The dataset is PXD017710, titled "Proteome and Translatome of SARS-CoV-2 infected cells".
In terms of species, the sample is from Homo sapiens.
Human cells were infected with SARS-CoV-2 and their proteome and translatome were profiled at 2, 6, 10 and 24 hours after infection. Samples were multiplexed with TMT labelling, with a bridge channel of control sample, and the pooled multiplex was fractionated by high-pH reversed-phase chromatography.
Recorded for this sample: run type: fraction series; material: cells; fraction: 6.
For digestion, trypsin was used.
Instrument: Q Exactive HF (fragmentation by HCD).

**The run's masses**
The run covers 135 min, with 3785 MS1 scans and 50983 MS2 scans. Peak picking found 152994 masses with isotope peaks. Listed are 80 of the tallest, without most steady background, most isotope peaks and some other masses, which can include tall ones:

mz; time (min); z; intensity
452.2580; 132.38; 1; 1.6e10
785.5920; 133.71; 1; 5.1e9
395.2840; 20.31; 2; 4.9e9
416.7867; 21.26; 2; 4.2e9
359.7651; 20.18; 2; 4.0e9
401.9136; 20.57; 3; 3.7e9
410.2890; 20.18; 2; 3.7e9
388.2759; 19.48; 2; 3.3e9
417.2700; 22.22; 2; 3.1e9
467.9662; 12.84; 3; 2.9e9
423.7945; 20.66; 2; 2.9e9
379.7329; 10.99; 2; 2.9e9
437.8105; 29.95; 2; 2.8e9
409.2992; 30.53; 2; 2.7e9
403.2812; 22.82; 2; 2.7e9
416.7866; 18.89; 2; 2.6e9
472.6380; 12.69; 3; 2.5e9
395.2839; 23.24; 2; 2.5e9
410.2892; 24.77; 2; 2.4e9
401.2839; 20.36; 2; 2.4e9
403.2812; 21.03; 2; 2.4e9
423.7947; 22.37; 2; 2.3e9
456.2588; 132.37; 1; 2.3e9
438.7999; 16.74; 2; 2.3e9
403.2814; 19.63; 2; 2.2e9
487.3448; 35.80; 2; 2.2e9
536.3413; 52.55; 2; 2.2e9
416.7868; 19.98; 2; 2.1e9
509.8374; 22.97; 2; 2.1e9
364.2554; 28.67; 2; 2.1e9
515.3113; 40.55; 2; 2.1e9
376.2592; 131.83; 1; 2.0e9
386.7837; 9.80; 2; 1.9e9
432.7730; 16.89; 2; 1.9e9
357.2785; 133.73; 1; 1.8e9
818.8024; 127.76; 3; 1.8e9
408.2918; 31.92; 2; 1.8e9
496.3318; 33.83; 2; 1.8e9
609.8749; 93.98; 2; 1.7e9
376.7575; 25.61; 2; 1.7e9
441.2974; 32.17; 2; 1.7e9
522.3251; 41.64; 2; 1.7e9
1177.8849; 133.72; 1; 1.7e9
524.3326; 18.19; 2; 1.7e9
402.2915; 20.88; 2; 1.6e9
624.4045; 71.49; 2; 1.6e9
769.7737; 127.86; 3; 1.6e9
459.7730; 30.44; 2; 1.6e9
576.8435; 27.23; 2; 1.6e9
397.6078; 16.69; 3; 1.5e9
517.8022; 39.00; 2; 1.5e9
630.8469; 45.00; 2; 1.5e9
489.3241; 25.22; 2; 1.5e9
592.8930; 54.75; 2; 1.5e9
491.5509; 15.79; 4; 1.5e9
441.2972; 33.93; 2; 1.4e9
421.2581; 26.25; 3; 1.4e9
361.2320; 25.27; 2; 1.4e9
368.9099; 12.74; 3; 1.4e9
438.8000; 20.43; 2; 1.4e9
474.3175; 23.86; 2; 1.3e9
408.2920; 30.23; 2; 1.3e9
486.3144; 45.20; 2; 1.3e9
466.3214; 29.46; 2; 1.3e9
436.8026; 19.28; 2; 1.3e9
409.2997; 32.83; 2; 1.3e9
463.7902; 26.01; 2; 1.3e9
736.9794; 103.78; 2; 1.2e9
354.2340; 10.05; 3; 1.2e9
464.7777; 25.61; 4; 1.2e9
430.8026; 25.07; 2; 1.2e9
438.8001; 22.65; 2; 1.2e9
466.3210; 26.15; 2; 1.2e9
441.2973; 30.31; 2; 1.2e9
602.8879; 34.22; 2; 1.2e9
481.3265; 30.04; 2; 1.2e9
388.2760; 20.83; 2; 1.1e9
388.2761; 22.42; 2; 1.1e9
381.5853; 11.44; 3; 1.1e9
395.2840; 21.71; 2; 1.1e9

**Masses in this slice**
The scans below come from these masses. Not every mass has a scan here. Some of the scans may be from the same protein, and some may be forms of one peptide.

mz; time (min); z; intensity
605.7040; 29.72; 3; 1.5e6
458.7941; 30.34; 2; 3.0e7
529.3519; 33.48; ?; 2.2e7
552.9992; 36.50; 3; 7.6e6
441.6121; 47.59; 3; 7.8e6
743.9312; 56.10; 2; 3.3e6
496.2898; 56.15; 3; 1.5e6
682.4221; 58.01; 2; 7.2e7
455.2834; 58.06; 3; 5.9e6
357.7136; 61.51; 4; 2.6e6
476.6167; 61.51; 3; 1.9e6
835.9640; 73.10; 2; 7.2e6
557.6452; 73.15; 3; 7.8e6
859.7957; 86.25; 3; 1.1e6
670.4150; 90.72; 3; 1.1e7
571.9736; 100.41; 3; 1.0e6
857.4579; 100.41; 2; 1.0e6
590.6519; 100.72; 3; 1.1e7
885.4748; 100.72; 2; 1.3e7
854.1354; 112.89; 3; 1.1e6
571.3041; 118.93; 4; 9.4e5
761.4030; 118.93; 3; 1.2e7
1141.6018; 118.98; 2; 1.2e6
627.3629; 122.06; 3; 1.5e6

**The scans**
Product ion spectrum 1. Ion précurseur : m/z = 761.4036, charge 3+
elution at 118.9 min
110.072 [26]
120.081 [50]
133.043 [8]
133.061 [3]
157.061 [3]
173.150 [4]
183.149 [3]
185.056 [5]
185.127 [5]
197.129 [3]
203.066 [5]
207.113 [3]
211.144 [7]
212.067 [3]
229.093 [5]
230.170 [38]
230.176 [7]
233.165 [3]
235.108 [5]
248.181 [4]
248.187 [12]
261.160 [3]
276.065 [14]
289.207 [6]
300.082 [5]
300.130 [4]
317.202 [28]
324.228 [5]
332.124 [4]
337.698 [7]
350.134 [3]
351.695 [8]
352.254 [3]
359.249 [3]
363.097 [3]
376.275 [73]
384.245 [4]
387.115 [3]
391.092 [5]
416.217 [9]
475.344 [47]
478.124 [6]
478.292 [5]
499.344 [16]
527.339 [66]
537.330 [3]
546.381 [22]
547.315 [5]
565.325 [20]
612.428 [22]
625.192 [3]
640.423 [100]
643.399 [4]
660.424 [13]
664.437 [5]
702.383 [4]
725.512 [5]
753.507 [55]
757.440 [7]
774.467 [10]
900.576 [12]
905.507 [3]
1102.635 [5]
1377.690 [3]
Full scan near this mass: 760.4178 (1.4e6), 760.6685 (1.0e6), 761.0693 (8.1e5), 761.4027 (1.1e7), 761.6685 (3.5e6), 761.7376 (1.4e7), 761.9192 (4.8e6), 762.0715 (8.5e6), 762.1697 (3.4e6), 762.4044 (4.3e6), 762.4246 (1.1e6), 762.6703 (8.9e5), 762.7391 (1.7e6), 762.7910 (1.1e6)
Peak assignments: y1 +K(+229.16) at 376.28, y2 +V at 475.34, y3 +A at 546.38, y4 +N at 660.42, y5 +N at 774.47, y6 +M at 905.51, b1 +(+229.16)-S at 317.20, b3 +PL at 527.34, b4 +I at 640.42, b5 +I at 753.51, b6 +F at 900.58, b8 +SD at 1102.64, b10 +C(+57.02)D at 1377.69, y1-NH3 at 359.25, y4-NH3 at 643.40, y5-NH3 at 757.44, a1 at 289.21, a3 at 499.34, a4 at 612.43, a5 at 725.51, PL-CO internal at 183.15, SD-H2O internal at 185.06, SD internal at 203.07, FS-CO internal at 207.11, PL internal at 211.14, NN internal at 229.09, IF-CO internal at 233.17, FS internal at 235.11, IF internal at 261.16, DC(+57.02) internal at 276.07, NNA internal at 300.13, PLI internal at 324.23, FSD-H2O internal at 332.12, FSD internal at 350.13, SDC(+57.02) internal at 363.10, DC(+57.02)D internal at 391.09, SDC(+57.02)D internal at 478.12, imm. F at 120.08, imm. C(cam) at 133.04, whole tag at 230.17
Match: (+229.16)-SPLIIFSDC(+57.02)DMNNAVK(+229.16)
Chance of being right: 0.99
Protein: 4-trimethylaminobutyraldehyde dehydrogenase (ALDH9A1, P49189)

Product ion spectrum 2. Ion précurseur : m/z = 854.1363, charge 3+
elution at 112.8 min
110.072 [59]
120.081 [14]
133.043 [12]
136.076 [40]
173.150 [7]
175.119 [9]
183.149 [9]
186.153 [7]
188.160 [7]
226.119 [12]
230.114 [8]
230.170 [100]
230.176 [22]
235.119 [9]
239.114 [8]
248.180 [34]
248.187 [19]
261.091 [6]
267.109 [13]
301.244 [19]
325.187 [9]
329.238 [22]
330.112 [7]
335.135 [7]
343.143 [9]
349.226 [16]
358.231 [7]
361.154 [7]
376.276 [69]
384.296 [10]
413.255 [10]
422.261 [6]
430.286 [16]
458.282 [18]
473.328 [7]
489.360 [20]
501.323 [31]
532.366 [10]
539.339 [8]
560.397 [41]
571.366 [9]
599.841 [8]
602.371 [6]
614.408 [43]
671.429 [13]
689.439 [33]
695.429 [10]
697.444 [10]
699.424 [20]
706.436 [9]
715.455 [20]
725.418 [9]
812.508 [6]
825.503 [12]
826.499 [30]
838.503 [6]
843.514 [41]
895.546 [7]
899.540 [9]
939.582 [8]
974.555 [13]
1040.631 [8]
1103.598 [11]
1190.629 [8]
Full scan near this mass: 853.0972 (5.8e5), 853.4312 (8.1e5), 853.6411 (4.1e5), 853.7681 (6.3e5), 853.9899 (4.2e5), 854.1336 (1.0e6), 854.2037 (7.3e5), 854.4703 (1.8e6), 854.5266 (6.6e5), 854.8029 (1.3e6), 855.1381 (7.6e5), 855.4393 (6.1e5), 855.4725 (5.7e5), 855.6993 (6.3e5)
Peak assignments: y1 +K(+229.16) at 376.28, y2 +L at 489.36, y3 +A at 560.40, y4 +E at 689.44, y5 +H at 826.50, y6 +I at 939.58, y7 +T at 1040.63, b1 +(+229.16)-V at 329.24, b2 +T at 430.29, b3 +A at 501.32, b4 +L at 614.41, b5 +T at 715.46, b6 +Q at 843.51, b7 +M at 974.56, b8 +E at 1103.60, b9 +S at 1190.63, y4-H2O at 671.43, b5-H2O at 697.44, b6-H2O at 825.50, a1 at 301.24, a3 at 473.33, TQ internal at 230.11, HE-CO internal at 239.11, ME internal at 261.09, HE internal at 267.11, TQM-H2O internal at 343.14, TQM internal at 361.15, imm. H at 110.07, imm. C(cam) at 133.04, whole tag at 230.17
Match: (+229.16)-VTALTQMESAC(+57.02)VTIHEALK(+229.16)
Chance of being right: 0.99
Protein: Transmembrane emp24 domain-containing protein 3 (TMED3, Q9Y3Q3)

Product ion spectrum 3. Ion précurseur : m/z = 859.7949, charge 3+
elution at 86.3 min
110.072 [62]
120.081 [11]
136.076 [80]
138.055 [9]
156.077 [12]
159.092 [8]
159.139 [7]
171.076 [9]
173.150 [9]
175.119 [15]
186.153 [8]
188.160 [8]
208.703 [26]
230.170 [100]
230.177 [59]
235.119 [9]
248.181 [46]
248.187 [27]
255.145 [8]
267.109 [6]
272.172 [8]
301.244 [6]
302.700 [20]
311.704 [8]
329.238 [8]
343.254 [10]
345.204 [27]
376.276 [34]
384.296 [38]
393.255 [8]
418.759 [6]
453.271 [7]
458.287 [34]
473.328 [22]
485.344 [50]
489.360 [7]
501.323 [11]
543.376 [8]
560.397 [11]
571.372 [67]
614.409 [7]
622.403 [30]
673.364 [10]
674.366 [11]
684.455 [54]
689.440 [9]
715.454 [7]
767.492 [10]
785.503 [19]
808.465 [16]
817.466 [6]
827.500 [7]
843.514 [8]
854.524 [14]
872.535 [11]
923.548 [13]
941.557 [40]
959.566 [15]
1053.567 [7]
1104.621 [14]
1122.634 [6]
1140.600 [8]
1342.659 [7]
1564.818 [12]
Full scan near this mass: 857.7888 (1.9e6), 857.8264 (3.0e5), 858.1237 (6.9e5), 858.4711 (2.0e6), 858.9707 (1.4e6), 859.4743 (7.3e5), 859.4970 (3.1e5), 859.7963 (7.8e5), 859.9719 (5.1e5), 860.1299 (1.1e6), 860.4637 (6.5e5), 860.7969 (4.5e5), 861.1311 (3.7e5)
Peak assignments: y1 +K(+229.16) at 376.28, y2 +L at 489.36, y3 +A at 560.40, y4 +E at 689.44, b1 +(+229.16)-V at 329.24, b3 +TA at 501.32, b4 +L at 614.41, b5 +T at 715.45, b6 +Q at 843.51, a1 at 301.24, a3 at 473.33, imm. H at 110.07, whole tag at 230.17
Match: (+229.16)-VTALTQM(+15.99)ESAC(+57.02)VTIHEALK(+229.16) picked at isotope +1
Chance of being right: 0.40
Also possible: (+229.16)-VTALTQ(+0.98)M(+15.99)ESAC(+57.02)VTIHEALK(+229.16) (0.35)
Protein: Transmembrane emp24 domain-containing protein 3 (TMED3, Q9Y3Q3), if the peptide is right

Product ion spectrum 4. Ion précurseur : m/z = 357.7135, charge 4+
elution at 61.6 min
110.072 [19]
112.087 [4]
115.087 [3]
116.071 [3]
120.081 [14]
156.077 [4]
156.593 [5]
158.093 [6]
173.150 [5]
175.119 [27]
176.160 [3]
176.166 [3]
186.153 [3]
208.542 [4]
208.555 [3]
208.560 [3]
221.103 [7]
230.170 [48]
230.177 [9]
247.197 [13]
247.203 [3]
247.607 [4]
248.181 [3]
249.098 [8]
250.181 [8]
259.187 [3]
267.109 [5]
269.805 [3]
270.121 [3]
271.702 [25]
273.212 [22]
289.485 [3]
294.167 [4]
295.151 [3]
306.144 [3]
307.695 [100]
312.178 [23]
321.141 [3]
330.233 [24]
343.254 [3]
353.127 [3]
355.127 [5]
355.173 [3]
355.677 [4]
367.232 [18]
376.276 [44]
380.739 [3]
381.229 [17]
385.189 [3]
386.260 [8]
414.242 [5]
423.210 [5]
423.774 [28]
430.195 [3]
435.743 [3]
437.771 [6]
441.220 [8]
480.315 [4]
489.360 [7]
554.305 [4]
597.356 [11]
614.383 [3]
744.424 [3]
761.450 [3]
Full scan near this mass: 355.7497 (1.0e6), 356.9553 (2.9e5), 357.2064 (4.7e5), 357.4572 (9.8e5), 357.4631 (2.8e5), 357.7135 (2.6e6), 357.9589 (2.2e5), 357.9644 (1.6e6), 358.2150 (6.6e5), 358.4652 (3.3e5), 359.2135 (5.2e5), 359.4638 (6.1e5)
Peak assignments: y1 +R at 175.12, y2 +H at 312.18, y2++ at 156.59, y3 +E at 441.22, y4 +L at 554.31, b1 +(+229.16)-L at 343.25, b2++ +R at 250.18, b3 +D at 614.38, b3++ at 307.70, b4 +F at 761.45, b4++ at 381.23, b5++ +L at 437.77, y1-NH3 at 158.09, y2-H2O at 294.17, y2-NH3 at 295.15, y3-H2O at 423.21, b3-NH3 at 597.36, b4-NH3 at 744.42, EH-H2O internal at 249.10, EH internal at 267.11, imm. H at 110.07, imm. R-NH3 at 112.09, imm. F at 120.08, whole tag at 230.17
Match: (+229.16)-LRDFLLEHR
Chance of being right: 0.99
Protein: Syntaxin-18 (STX18, Q9P2W9)

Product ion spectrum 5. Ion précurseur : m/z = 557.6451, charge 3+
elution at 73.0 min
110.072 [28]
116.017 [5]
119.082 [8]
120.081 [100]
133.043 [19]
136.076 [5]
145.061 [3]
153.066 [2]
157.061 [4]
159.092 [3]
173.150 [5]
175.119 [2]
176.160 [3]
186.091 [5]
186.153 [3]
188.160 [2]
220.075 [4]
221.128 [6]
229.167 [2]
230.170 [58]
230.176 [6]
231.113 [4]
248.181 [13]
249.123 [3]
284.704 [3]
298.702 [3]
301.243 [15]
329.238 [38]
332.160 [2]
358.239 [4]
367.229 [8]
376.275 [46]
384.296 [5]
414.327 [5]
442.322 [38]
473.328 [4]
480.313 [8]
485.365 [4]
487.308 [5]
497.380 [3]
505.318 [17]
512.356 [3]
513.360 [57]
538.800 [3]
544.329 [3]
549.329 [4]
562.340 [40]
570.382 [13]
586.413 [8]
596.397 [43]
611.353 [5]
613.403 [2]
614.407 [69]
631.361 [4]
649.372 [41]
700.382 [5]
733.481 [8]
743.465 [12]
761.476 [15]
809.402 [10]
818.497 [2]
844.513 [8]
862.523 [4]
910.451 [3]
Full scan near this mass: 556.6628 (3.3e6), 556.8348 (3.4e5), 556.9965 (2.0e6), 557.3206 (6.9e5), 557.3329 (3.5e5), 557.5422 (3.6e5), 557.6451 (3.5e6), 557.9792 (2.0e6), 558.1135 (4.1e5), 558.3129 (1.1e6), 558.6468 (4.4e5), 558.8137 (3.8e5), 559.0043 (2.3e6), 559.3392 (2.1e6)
Peak assignments: y1 +K(+229.16) at 376.28, y2 +E at 505.32, y3 +G at 562.34, y4 +S at 649.37, y5 +C(+57.02) at 809.40, y6 +T at 910.45, b1 +(+229.16)-V at 329.24, b2 +I at 442.32, b3 +A at 513.36, b4 +T at 614.41, b5 +F at 761.48, b6 +T at 862.52, y2-H2O at 487.31, y3-H2O at 544.33, y4-H2O at 631.36, b4-H2O at 596.40, b5-H2O at 743.47, b6-H2O at 844.51, a1 at 301.24, a2 at 414.33, a3 at 485.37, a4 at 586.41, a5 at 733.48, SG internal at 145.06, TF-CO internal at 221.13, TF-H2O internal at 231.11, TF internal at 249.12, imm. F at 120.08, imm. C(cam) at 133.04, whole tag at 230.17
Match: (+229.16)-VIATFTC(+57.02)SGEK(+229.16)
Chance of being right: 0.99
Protein: 4-trimethylaminobutyraldehyde dehydrogenase (ALDH9A1, P49189)

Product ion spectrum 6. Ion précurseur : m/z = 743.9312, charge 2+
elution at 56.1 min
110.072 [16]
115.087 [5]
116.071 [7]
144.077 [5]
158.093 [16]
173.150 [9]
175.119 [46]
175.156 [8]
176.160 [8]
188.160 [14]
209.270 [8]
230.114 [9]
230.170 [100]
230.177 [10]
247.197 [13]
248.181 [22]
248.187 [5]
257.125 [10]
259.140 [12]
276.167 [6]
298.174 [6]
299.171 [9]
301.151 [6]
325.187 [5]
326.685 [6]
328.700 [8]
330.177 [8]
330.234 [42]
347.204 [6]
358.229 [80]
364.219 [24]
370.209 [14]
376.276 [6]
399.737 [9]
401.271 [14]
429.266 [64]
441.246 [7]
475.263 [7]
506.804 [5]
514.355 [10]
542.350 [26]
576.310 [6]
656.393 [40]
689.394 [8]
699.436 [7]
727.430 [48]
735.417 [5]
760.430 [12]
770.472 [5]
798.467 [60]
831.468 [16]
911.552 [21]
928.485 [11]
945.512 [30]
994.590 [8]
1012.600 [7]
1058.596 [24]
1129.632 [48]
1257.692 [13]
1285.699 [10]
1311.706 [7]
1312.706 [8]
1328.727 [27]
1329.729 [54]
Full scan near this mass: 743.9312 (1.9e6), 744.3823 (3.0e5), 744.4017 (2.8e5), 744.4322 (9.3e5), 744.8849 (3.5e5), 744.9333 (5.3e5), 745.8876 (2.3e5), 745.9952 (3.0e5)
Peak assignments: y1 +R at 175.12, y2 +T at 276.17, y3 +A at 347.20, y4 +Q at 475.26, y5 +T at 576.31, y6 +L at 689.39, y7 +A at 760.43, y8 +A at 831.47, y9 +N at 945.51, y10 +I at 1058.60, y11 +A at 1129.63, b1 +(+229.16)-Q at 358.23, b2 +A at 429.27, b3 +I at 542.35, b4 +N at 656.39, b5 +A at 727.43, b6 +A at 798.47, b7 +L at 911.55, b8 +T at 1012.60, y1-NH3 at 158.09, y2-NH3 at 259.14, y3-NH3 at 330.18, y9-NH3 at 928.49, b8-H2O at 994.59, a1 at 330.23, a2 at 401.27, a3 at 514.36, a5 at 699.44, a6 at 770.47, parent-NH3++ at 735.42, TQ internal at 230.11, NAA internal at 257.13, AIN internal at 299.17, TQA internal at 301.15, AINA internal at 370.21, whole tag at 230.17
Match: (+229.16)-QAINAALTQATR
Chance of being right: 0.99
Protein: Cadherin-related family member 2 (CDHR2, Q9BYE9)

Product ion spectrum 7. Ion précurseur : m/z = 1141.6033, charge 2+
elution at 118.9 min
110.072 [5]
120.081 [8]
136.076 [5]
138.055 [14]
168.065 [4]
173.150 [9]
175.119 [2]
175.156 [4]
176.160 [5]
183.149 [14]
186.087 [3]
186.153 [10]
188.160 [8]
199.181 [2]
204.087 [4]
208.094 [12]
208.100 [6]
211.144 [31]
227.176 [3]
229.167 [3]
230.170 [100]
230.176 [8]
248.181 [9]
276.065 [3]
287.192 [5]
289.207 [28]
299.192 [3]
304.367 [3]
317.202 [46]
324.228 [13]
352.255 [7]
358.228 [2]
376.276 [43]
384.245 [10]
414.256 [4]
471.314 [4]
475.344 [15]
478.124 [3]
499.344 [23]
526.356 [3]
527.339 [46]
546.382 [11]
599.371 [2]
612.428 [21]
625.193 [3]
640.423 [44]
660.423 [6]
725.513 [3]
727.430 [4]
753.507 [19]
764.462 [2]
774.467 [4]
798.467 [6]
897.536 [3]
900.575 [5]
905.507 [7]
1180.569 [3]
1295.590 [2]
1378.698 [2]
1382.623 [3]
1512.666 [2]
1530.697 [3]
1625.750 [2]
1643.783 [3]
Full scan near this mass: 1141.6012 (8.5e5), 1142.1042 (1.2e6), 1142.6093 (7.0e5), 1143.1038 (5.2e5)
The same neutral mass as scan 1, in a different charge state and at about the same time. Recurring here: scan 1's b5, b6, y1, y2, y3, y4, y5 and y6.
Peak assignments: y1 +K(+229.16) at 376.28, y2 +V at 475.34, y3 +A at 546.38, y4 +N at 660.42, y5 +N at 774.47, y6 +M at 905.51, y8 +C(+57.02)D at 1180.57, y9 +D at 1295.59, y10 +S at 1382.62, b1 +(+229.16)-S at 317.20, b2 +P at 414.26, b3 +L at 527.34, b4 +I at 640.42, b5 +I at 753.51, b6 +F at 900.58, y11-NH3 at 1512.67, y12-NH3 at 1625.75, a1 at 289.21, a3 at 499.34, a4 at 612.43, a5 at 725.51, PL-CO internal at 183.15, NA internal at 186.09, LI-CO internal at 199.18, PL internal at 211.14, LI internal at 227.18, DC(+57.02) internal at 276.07, PLI internal at 324.23, SDC(+57.02)D internal at 478.12, imm. F at 120.08, whole tag at 230.17
Match: (+229.16)-SPLIIFSDC(+57.02)DMNNAVK(+229.16)
Chance of being right: 0.99
Protein: 4-trimethylaminobutyraldehyde dehydrogenase (ALDH9A1, P49189)

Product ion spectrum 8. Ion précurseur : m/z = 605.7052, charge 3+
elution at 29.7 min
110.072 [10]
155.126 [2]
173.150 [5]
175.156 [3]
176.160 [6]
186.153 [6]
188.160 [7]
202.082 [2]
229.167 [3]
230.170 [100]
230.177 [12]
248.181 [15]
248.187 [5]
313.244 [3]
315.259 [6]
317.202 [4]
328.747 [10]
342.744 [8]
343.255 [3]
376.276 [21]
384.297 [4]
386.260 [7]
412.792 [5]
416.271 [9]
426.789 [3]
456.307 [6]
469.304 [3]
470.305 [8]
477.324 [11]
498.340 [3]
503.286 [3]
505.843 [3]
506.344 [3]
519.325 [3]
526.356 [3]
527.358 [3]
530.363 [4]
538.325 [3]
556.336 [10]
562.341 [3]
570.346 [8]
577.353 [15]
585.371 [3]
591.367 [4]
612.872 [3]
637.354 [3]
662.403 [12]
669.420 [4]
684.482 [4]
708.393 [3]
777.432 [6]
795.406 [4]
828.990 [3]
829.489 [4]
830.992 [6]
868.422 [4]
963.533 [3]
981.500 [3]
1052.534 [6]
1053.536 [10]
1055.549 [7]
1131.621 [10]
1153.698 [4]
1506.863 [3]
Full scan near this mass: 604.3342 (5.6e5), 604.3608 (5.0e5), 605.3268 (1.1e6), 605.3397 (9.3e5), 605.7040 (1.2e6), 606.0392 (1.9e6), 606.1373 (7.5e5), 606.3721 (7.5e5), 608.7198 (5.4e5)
Peak assignments: y1 +K(+229.16) at 376.28, y2 +T at 477.32, y3 +N at 591.37, y4 +A at 662.40, y5 +D at 777.43, y7 +SV at 963.53, y9 +PA at 1131.62, b2 +(+229.16)-PK(+229.16) at 684.48, b2++ at 342.74, b4++ +PA at 426.79, b5++ +S at 470.31, b7 +VD at 1153.70, b7++ at 577.35, b8++ +A at 612.87, K(+229.16)PA internal at 526.36, whole tag at 230.17
Match: (+229.16)-PK(+229.16)PASVDANTK(+229.16)
Chance of being right: 0.99
Protein: Mediator of RNA polymerase II transcription subunit 25 (MED25, Q71SY5)

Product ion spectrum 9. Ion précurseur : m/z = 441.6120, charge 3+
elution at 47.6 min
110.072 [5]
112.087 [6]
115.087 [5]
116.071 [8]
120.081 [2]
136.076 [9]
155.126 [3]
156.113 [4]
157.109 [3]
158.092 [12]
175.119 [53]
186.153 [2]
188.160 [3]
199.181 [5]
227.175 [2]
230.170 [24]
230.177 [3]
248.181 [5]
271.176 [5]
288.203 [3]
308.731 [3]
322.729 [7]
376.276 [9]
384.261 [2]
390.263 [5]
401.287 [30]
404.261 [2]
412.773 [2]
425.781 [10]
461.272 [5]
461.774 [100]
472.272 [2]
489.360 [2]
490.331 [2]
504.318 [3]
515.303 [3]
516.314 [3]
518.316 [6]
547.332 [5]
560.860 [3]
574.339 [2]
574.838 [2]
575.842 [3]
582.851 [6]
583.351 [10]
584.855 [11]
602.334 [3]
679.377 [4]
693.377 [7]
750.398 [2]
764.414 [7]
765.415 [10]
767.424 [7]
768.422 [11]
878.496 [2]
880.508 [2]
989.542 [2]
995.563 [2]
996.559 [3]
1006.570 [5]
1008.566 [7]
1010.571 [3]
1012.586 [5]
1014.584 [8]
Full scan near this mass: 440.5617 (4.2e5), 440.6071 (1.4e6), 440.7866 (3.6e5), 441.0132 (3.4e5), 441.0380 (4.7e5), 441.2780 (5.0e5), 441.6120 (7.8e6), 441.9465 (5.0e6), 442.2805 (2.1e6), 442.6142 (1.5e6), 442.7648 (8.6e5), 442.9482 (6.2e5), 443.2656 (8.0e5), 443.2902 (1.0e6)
Peak assignments: y1 +R at 175.12, y2 +L at 288.20, y3 +L at 401.29, y4 +D at 516.31, y5 +Y at 679.38, b2++ +(+229.16)-GK(+229.16) at 322.73, b3++ +Y at 404.26, b4++ +D at 461.77, b5++ +L at 518.32, y1-H2O at 157.11, y1-NH3 at 158.09, y2-NH3 at 271.18, y3-NH3 at 384.26, LL-CO internal at 199.18, LL internal at 227.18, imm. R-NH3 at 112.09, imm. Y at 136.08, whole tag at 230.17
Match: (+229.16)-GK(+229.16)YDLLR
Chance of being right: 0.99
Protein: Small ribosomal subunit protein mS22 (MRPS22, P82650)

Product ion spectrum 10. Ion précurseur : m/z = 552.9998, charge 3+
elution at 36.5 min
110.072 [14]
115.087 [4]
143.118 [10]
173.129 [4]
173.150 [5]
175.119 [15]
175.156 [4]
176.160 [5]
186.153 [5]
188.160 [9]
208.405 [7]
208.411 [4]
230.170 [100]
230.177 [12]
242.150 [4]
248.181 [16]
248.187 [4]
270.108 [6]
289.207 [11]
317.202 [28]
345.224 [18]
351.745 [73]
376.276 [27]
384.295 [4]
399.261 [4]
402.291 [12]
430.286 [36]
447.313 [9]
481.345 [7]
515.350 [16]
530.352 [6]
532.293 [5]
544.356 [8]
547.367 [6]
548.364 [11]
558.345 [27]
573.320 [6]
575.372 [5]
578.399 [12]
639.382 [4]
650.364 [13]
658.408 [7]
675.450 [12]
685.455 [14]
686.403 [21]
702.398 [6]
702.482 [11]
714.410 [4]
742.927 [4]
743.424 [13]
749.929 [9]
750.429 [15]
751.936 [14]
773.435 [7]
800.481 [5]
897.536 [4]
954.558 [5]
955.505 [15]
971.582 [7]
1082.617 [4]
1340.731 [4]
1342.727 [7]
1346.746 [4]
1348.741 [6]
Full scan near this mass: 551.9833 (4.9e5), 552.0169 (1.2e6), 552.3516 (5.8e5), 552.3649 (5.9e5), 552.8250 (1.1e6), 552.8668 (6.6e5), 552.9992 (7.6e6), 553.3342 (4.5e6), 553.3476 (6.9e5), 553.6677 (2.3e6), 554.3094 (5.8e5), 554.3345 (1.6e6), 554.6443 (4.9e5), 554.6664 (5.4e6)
Peak assignments: y1 +K(+229.16) at 376.28, y4 +GLR at 702.48, y4++ at 351.75, y7 +GPD at 971.58, b1 +(+229.16)-S at 317.20, b2 +L at 430.29, b3 +Q at 558.35, b4 +Q at 686.40, b5 +G at 743.42, b7 +PD at 955.51, y2-NH3 at 515.35, y4-NH3 at 685.46, y5-NH3 at 800.48, y6-NH3 at 897.54, y7-NH3 at 954.56, y8-NH3 at 1082.62, a1 at 289.21, a2 at 402.29, a3 at 530.35, a4 at 658.41, LQ internal at 242.15, GPD internal at 270.11, whole tag at 230.17
Match: (+229.16)-SLQQGPDGLRK(+229.16)
Chance of being right: 0.99
Protein: TRIO and F-actin-binding protein (TRIOBP, Q9H2D6)

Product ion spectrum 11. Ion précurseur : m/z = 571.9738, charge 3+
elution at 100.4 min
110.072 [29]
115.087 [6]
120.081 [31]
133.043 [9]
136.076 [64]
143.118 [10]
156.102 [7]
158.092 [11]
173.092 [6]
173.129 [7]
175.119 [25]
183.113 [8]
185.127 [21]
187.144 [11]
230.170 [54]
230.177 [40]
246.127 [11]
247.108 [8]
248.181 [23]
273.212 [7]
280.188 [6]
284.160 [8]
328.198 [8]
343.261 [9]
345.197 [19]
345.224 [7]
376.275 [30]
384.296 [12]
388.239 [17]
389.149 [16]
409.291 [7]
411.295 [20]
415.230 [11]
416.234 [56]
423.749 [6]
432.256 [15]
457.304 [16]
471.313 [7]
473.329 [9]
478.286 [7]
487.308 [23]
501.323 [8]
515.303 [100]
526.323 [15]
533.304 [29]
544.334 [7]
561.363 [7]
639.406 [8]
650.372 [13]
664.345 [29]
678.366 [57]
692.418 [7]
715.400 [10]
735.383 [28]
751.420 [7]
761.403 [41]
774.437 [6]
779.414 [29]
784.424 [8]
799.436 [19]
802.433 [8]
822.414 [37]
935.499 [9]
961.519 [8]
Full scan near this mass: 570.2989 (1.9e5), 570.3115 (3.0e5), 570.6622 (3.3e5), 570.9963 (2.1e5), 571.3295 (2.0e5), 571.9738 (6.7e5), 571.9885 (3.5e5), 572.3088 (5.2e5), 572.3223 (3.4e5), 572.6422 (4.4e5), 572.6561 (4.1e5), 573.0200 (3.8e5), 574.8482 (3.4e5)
Peak assignments: y1 +R at 175.12, y3 +GI at 345.22, y4 +S at 432.26, y5 +T at 533.30, y6 +M at 664.35, y7 +A at 735.38, y8 +S at 822.41, y9 +L at 935.50, b1 +(+229.16)-D at 345.20, b2 +A at 416.23, b3 +V at 515.30, b4 +Y at 678.37, b5 +T at 779.41, y1-NH3 at 158.09, y3-NH3 at 328.20, y4-NH3 at 415.23, b5-H2O at 761.40, b7-H2O at 961.52, a2 at 388.24, a3 at 487.31, a4 at 650.37, a5 at 751.42, imm. Y at 136.08, whole tag at 230.17
Match: (+229.16)-DAVYTLSAMTSGIR
Chance of being right: 0.99
Protein: TRIO and F-actin-binding protein (TRIOBP, Q9H2D6)

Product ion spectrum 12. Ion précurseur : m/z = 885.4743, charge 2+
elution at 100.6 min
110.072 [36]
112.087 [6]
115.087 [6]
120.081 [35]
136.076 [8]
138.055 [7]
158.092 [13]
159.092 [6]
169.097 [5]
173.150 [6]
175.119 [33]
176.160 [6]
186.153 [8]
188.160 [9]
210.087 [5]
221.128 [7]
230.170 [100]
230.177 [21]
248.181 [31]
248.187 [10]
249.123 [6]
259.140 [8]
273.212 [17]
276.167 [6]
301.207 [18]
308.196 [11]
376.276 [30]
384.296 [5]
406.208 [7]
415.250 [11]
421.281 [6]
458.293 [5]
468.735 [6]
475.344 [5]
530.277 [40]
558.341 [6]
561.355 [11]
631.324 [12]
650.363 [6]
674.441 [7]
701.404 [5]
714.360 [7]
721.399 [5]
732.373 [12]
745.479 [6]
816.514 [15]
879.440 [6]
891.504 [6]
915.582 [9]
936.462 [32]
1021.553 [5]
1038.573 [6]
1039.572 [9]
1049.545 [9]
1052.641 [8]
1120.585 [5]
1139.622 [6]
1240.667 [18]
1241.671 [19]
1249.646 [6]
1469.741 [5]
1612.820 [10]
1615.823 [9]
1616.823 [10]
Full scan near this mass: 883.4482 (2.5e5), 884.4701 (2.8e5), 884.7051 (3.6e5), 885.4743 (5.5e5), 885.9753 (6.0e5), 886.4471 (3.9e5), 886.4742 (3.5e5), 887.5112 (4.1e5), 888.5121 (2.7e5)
Peak assignments: y1 +R at 175.12, y2 +T at 276.17, y6 at 650.36, y7 +A at 721.40, y9 +GL at 891.50, y10 +F at 1038.57, y11 +T at 1139.62, y12 +T at 1240.67, y14 +ND at 1469.74, b1 +(+229.16)-A at 301.21, b2 +N at 415.25, b3 +D at 530.28, b4 +T at 631.32, b5 +T at 732.37, b6 +F at 879.44, b7 +G at 936.46, b8 +L at 1049.55, b9 +A at 1120.59, y1-NH3 at 158.09, y2-NH3 at 259.14, y3-NH3 at 406.21, y10-NH3 at 1021.55, b5-H2O at 714.36, a1 at 273.21, TF-CO internal at 221.13, TF internal at 249.12, imm. R-NH3 at 112.09, imm. F at 120.08, whole tag at 230.17, y12 13C at 1241.67
Match: (+229.16)-ANDTTFGLAAGVFTR
Chance of being right: 0.99
Protein: 4-trimethylaminobutyraldehyde dehydrogenase (ALDH9A1, P49189)

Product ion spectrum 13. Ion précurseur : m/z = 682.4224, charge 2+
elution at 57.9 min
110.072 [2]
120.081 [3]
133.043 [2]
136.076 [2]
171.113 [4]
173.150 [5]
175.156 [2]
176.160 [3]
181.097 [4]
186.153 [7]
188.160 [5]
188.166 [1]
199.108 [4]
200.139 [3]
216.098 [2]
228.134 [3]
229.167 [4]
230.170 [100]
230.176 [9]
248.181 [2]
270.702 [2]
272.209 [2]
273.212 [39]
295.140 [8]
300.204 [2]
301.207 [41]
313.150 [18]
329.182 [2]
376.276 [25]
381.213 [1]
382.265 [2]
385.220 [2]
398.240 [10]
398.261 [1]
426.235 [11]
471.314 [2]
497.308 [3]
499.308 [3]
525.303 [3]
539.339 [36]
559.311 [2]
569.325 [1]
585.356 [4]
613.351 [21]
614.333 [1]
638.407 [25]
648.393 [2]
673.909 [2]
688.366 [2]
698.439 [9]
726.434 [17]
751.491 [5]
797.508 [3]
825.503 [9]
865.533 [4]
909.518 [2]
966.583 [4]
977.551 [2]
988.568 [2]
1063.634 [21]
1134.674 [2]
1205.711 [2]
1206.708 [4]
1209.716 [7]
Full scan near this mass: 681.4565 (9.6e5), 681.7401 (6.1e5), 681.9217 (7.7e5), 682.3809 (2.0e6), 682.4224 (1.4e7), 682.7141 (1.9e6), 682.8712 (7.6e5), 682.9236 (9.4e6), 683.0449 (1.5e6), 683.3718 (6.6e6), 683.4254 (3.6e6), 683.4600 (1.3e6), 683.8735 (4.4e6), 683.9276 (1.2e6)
Peak assignments: y1 +K(+229.16) at 376.28, y2 +Y at 539.34, y3 +V at 638.41, y4 +I at 751.49, y5 +N at 865.53, y6 +T at 966.58, y7 +P at 1063.63, b1 +(+229.16)-A at 301.21, b2 +P at 398.26, b3 +T at 499.31, b4 +N at 613.35, b5 +I at 726.43, b6 +V at 825.50, b7 +Y at 988.57, a1 at 273.21, a3 at 471.31, a4 at 585.36, a5 at 698.44, a6 at 797.51, parent-NH3++ at 673.91, PT-CO internal at 171.11, PT-H2O internal at 181.10, PT internal at 199.11, NI-CO internal at 200.14, TN internal at 216.10, NI internal at 228.13, PTN-H2O internal at 295.14, PTN internal at 313.15, TNI internal at 329.18, PTNI internal at 426.24, PTNIV internal at 525.30, PTNIVY internal at 688.37, imm. Y at 136.08, whole tag at 230.17
Match: (+229.16)-APTNIVYK(+229.16)
Chance of being right: 0.99
Protein: Replication protein A 32 kDa subunit (RPA2, P15927)

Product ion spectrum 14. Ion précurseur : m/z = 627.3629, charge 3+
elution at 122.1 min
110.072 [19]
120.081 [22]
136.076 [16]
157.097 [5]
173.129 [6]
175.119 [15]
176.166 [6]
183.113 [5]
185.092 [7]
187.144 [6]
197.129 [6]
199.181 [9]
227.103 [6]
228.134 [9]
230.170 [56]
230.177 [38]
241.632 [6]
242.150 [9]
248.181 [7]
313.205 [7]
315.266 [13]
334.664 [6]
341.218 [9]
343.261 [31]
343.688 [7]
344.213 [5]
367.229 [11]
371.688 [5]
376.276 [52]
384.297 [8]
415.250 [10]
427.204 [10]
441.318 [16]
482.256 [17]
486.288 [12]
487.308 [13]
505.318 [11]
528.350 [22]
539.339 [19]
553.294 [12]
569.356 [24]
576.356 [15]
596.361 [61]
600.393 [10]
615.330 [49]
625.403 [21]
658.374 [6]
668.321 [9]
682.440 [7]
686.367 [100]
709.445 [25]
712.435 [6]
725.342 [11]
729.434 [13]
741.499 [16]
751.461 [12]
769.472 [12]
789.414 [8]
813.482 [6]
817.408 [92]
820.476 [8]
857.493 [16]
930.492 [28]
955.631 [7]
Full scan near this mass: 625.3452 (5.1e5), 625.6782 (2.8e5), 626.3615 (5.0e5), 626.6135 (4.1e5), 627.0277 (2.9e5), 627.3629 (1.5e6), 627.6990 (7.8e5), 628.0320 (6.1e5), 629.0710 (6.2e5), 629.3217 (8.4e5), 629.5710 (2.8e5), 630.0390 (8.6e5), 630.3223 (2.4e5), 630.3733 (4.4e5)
Peak assignments: y1 +K(+229.16) at 376.28, y2 +Y at 539.34, y3 +G at 596.36, y4 +L at 709.45, b1 +(+229.16)-N at 344.21, b2 +A at 415.25, b3 +A at 486.29, b4 +E at 615.33, b5 +A at 686.37, b6 +M at 817.41, b7 +L at 930.49, y5-NH3 at 820.48, a5 at 658.37, a6 at 789.41, LQ internal at 242.15, imm. Y at 136.08, whole tag at 230.17
Match: (+229.16)-NAAEAMLLQLGYK(+229.16)
Chance of being right: 0.99
Protein: Double-stranded RNA-binding protein Staufen homolog 2 (STAU2, Q9NUL3)

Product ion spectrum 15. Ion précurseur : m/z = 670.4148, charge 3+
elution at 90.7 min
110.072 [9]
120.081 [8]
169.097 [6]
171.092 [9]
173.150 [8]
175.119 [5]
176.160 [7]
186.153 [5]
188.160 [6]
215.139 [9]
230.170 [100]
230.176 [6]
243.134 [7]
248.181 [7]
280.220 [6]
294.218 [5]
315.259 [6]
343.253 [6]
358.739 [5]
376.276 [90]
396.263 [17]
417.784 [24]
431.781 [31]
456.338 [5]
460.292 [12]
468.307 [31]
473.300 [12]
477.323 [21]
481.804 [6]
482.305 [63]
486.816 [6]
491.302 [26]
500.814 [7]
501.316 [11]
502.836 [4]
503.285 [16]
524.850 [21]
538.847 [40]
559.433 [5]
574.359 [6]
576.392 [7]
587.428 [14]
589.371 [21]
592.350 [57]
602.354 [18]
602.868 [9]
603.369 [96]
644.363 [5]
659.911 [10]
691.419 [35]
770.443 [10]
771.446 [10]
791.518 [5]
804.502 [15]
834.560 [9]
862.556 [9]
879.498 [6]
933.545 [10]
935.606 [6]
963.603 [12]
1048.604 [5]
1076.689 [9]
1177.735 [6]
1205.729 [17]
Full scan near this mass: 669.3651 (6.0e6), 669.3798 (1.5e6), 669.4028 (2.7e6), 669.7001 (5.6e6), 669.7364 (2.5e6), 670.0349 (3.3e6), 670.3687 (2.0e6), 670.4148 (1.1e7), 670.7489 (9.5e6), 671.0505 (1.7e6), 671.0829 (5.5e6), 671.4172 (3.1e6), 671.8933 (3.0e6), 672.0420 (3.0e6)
Peak assignments: y1 +K(+229.16) at 376.28, y2 +D at 491.30, y3 +T at 592.35, y4 +V at 691.42, y5 +I at 804.50, y6 +E at 933.55, b1 +(+229.16)-K(+229.16) at 587.43, b1++ at 294.22, b3 +FG at 791.52, b3++ at 396.26, b4 +A at 862.56, b4++ at 431.78, b5 +T at 963.60, b5++ at 482.31, b6 +L at 1076.69, b6++ at 538.85, b7 +E at 1205.73, b7++ at 603.37, b8++ +I at 659.91, a1 at 559.43, a4 at 834.56, a5 at 935.61, a7 at 1177.74, TL internal at 215.14, LE internal at 243.13, imm. F at 120.08, whole tag at 230.17
Match: (+229.16)-K(+229.16)FGATLEIVTDK(+229.16)
Chance of being right: 0.99
Protein: Eukaryotic peptide chain release factor subunit 1 (ETF1, P62495)

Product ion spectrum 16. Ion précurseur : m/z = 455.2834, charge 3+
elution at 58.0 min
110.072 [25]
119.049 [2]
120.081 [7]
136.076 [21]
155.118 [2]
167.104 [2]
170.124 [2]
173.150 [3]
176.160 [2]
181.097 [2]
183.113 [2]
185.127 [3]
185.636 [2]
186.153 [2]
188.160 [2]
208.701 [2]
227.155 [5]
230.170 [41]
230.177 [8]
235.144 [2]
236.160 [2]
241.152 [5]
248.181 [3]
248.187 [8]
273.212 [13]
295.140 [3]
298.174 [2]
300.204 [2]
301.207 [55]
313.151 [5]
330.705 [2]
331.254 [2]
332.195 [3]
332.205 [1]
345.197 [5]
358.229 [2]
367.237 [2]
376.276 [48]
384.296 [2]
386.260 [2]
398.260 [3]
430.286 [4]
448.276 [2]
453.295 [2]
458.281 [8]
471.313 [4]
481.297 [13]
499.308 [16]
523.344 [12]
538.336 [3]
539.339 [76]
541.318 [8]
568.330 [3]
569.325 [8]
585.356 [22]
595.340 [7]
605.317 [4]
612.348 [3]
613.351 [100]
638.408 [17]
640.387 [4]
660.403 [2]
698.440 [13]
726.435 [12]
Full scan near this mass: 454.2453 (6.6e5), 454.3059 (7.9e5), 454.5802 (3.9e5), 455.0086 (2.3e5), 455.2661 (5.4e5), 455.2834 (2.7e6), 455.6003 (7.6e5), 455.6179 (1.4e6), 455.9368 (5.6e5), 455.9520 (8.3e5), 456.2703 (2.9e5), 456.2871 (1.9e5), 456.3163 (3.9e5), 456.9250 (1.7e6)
The same neutral mass as scan 13, in a different charge state and at about the same time. Shared peaks include scan 13's b1, b2, b3, b4, b5, y1, y2 and y3.
Peak assignments: y1 +K(+229.16) at 376.28, y2 +Y at 539.34, y3 +V at 638.41, b1 +(+229.16)-A at 301.21, b2 +P at 398.26, b3 +T at 499.31, b4 +N at 613.35, b5 +I at 726.44, b3-H2O at 481.30, b4-H2O at 595.34, a1 at 273.21, a3 at 471.31, a4 at 585.36, a5 at 698.44, PTN-H2O internal at 295.14, PTN internal at 313.15, imm. Y at 136.08, whole tag at 230.17
Match: (+229.16)-APTNIVYK(+229.16)
Chance of being right: 0.99
Protein: Replication protein A 32 kDa subunit (RPA2, P15927)

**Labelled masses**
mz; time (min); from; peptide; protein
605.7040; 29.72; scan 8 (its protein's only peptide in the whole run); (+229.16)-PK(+229.16)PASVDANTK(+229.16); MED25 (rests on one peptide)
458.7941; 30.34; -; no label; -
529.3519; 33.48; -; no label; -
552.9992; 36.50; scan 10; (+229.16)-SLQQGPDGLRK(+229.16); TRIOBP
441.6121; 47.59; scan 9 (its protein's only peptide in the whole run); (+229.16)-GK(+229.16)YDLLR; MRPS22 (rests on one peptide)
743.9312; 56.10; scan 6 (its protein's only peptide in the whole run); (+229.16)-QAINAALTQATR; CDHR2 (rests on one peptide)
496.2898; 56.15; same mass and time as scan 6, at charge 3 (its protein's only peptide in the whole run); (+229.16)-QAINAALTQATR; CDHR2 (rests on one peptide)
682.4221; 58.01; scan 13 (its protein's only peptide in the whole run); (+229.16)-APTNIVYK(+229.16); RPA2 (rests on one peptide)
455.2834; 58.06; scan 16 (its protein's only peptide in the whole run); (+229.16)-APTNIVYK(+229.16); RPA2 (rests on one peptide)
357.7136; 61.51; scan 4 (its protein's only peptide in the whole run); (+229.16)-LRDFLLEHR; STX18 (rests on one peptide)
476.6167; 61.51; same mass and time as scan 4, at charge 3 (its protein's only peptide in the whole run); (+229.16)-LRDFLLEHR; STX18 (rests on one peptide)
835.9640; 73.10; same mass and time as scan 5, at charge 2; (+229.16)-VIATFTC(+57.02)SGEK(+229.16); ALDH9A1
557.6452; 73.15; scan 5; (+229.16)-VIATFTC(+57.02)SGEK(+229.16); ALDH9A1
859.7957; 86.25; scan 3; (+229.16)-VTALTQM(+15.99)ESAC(+57.02)VTIHEALK(+229.16) picked at isotope +1 (only a guess); TMED3, if the peptide is right
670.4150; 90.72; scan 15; (+229.16)-K(+229.16)FGATLEIVTDK(+229.16); ETF1
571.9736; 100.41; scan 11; (+229.16)-DAVYTLSAMTSGIR; TRIOBP
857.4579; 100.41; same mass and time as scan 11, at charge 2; (+229.16)-DAVYTLSAMTSGIR; TRIOBP
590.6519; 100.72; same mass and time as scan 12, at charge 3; (+229.16)-ANDTTFGLAAGVFTR; ALDH9A1
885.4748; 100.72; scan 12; (+229.16)-ANDTTFGLAAGVFTR; ALDH9A1
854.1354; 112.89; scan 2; (+229.16)-VTALTQMESAC(+57.02)VTIHEALK(+229.16); TMED3
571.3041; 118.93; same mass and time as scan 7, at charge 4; (+229.16)-SPLIIFSDC(+57.02)DMNNAVK(+229.16); ALDH9A1
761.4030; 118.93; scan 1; (+229.16)-SPLIIFSDC(+57.02)DMNNAVK(+229.16); ALDH9A1
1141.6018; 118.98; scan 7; (+229.16)-SPLIIFSDC(+57.02)DMNNAVK(+229.16); ALDH9A1
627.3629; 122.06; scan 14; (+229.16)-NAAEAMLLQLGYK(+229.16); STAU2

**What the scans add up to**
- Scans 1, 5, 7 and 12: 3 peptides of 4-trimethylaminobutyraldehyde dehydrogenase (ALDH9A1, P49189). These scans cover residues 39-49, 259-274 and 412-426 of its 494 residues.
- Scans 10 and 11: 2 peptides of TRIO and F-actin-binding protein (TRIOBP, Q9H2D6). These scans cover residues 1862-1875 and 2179-2189 of its 2365 residues.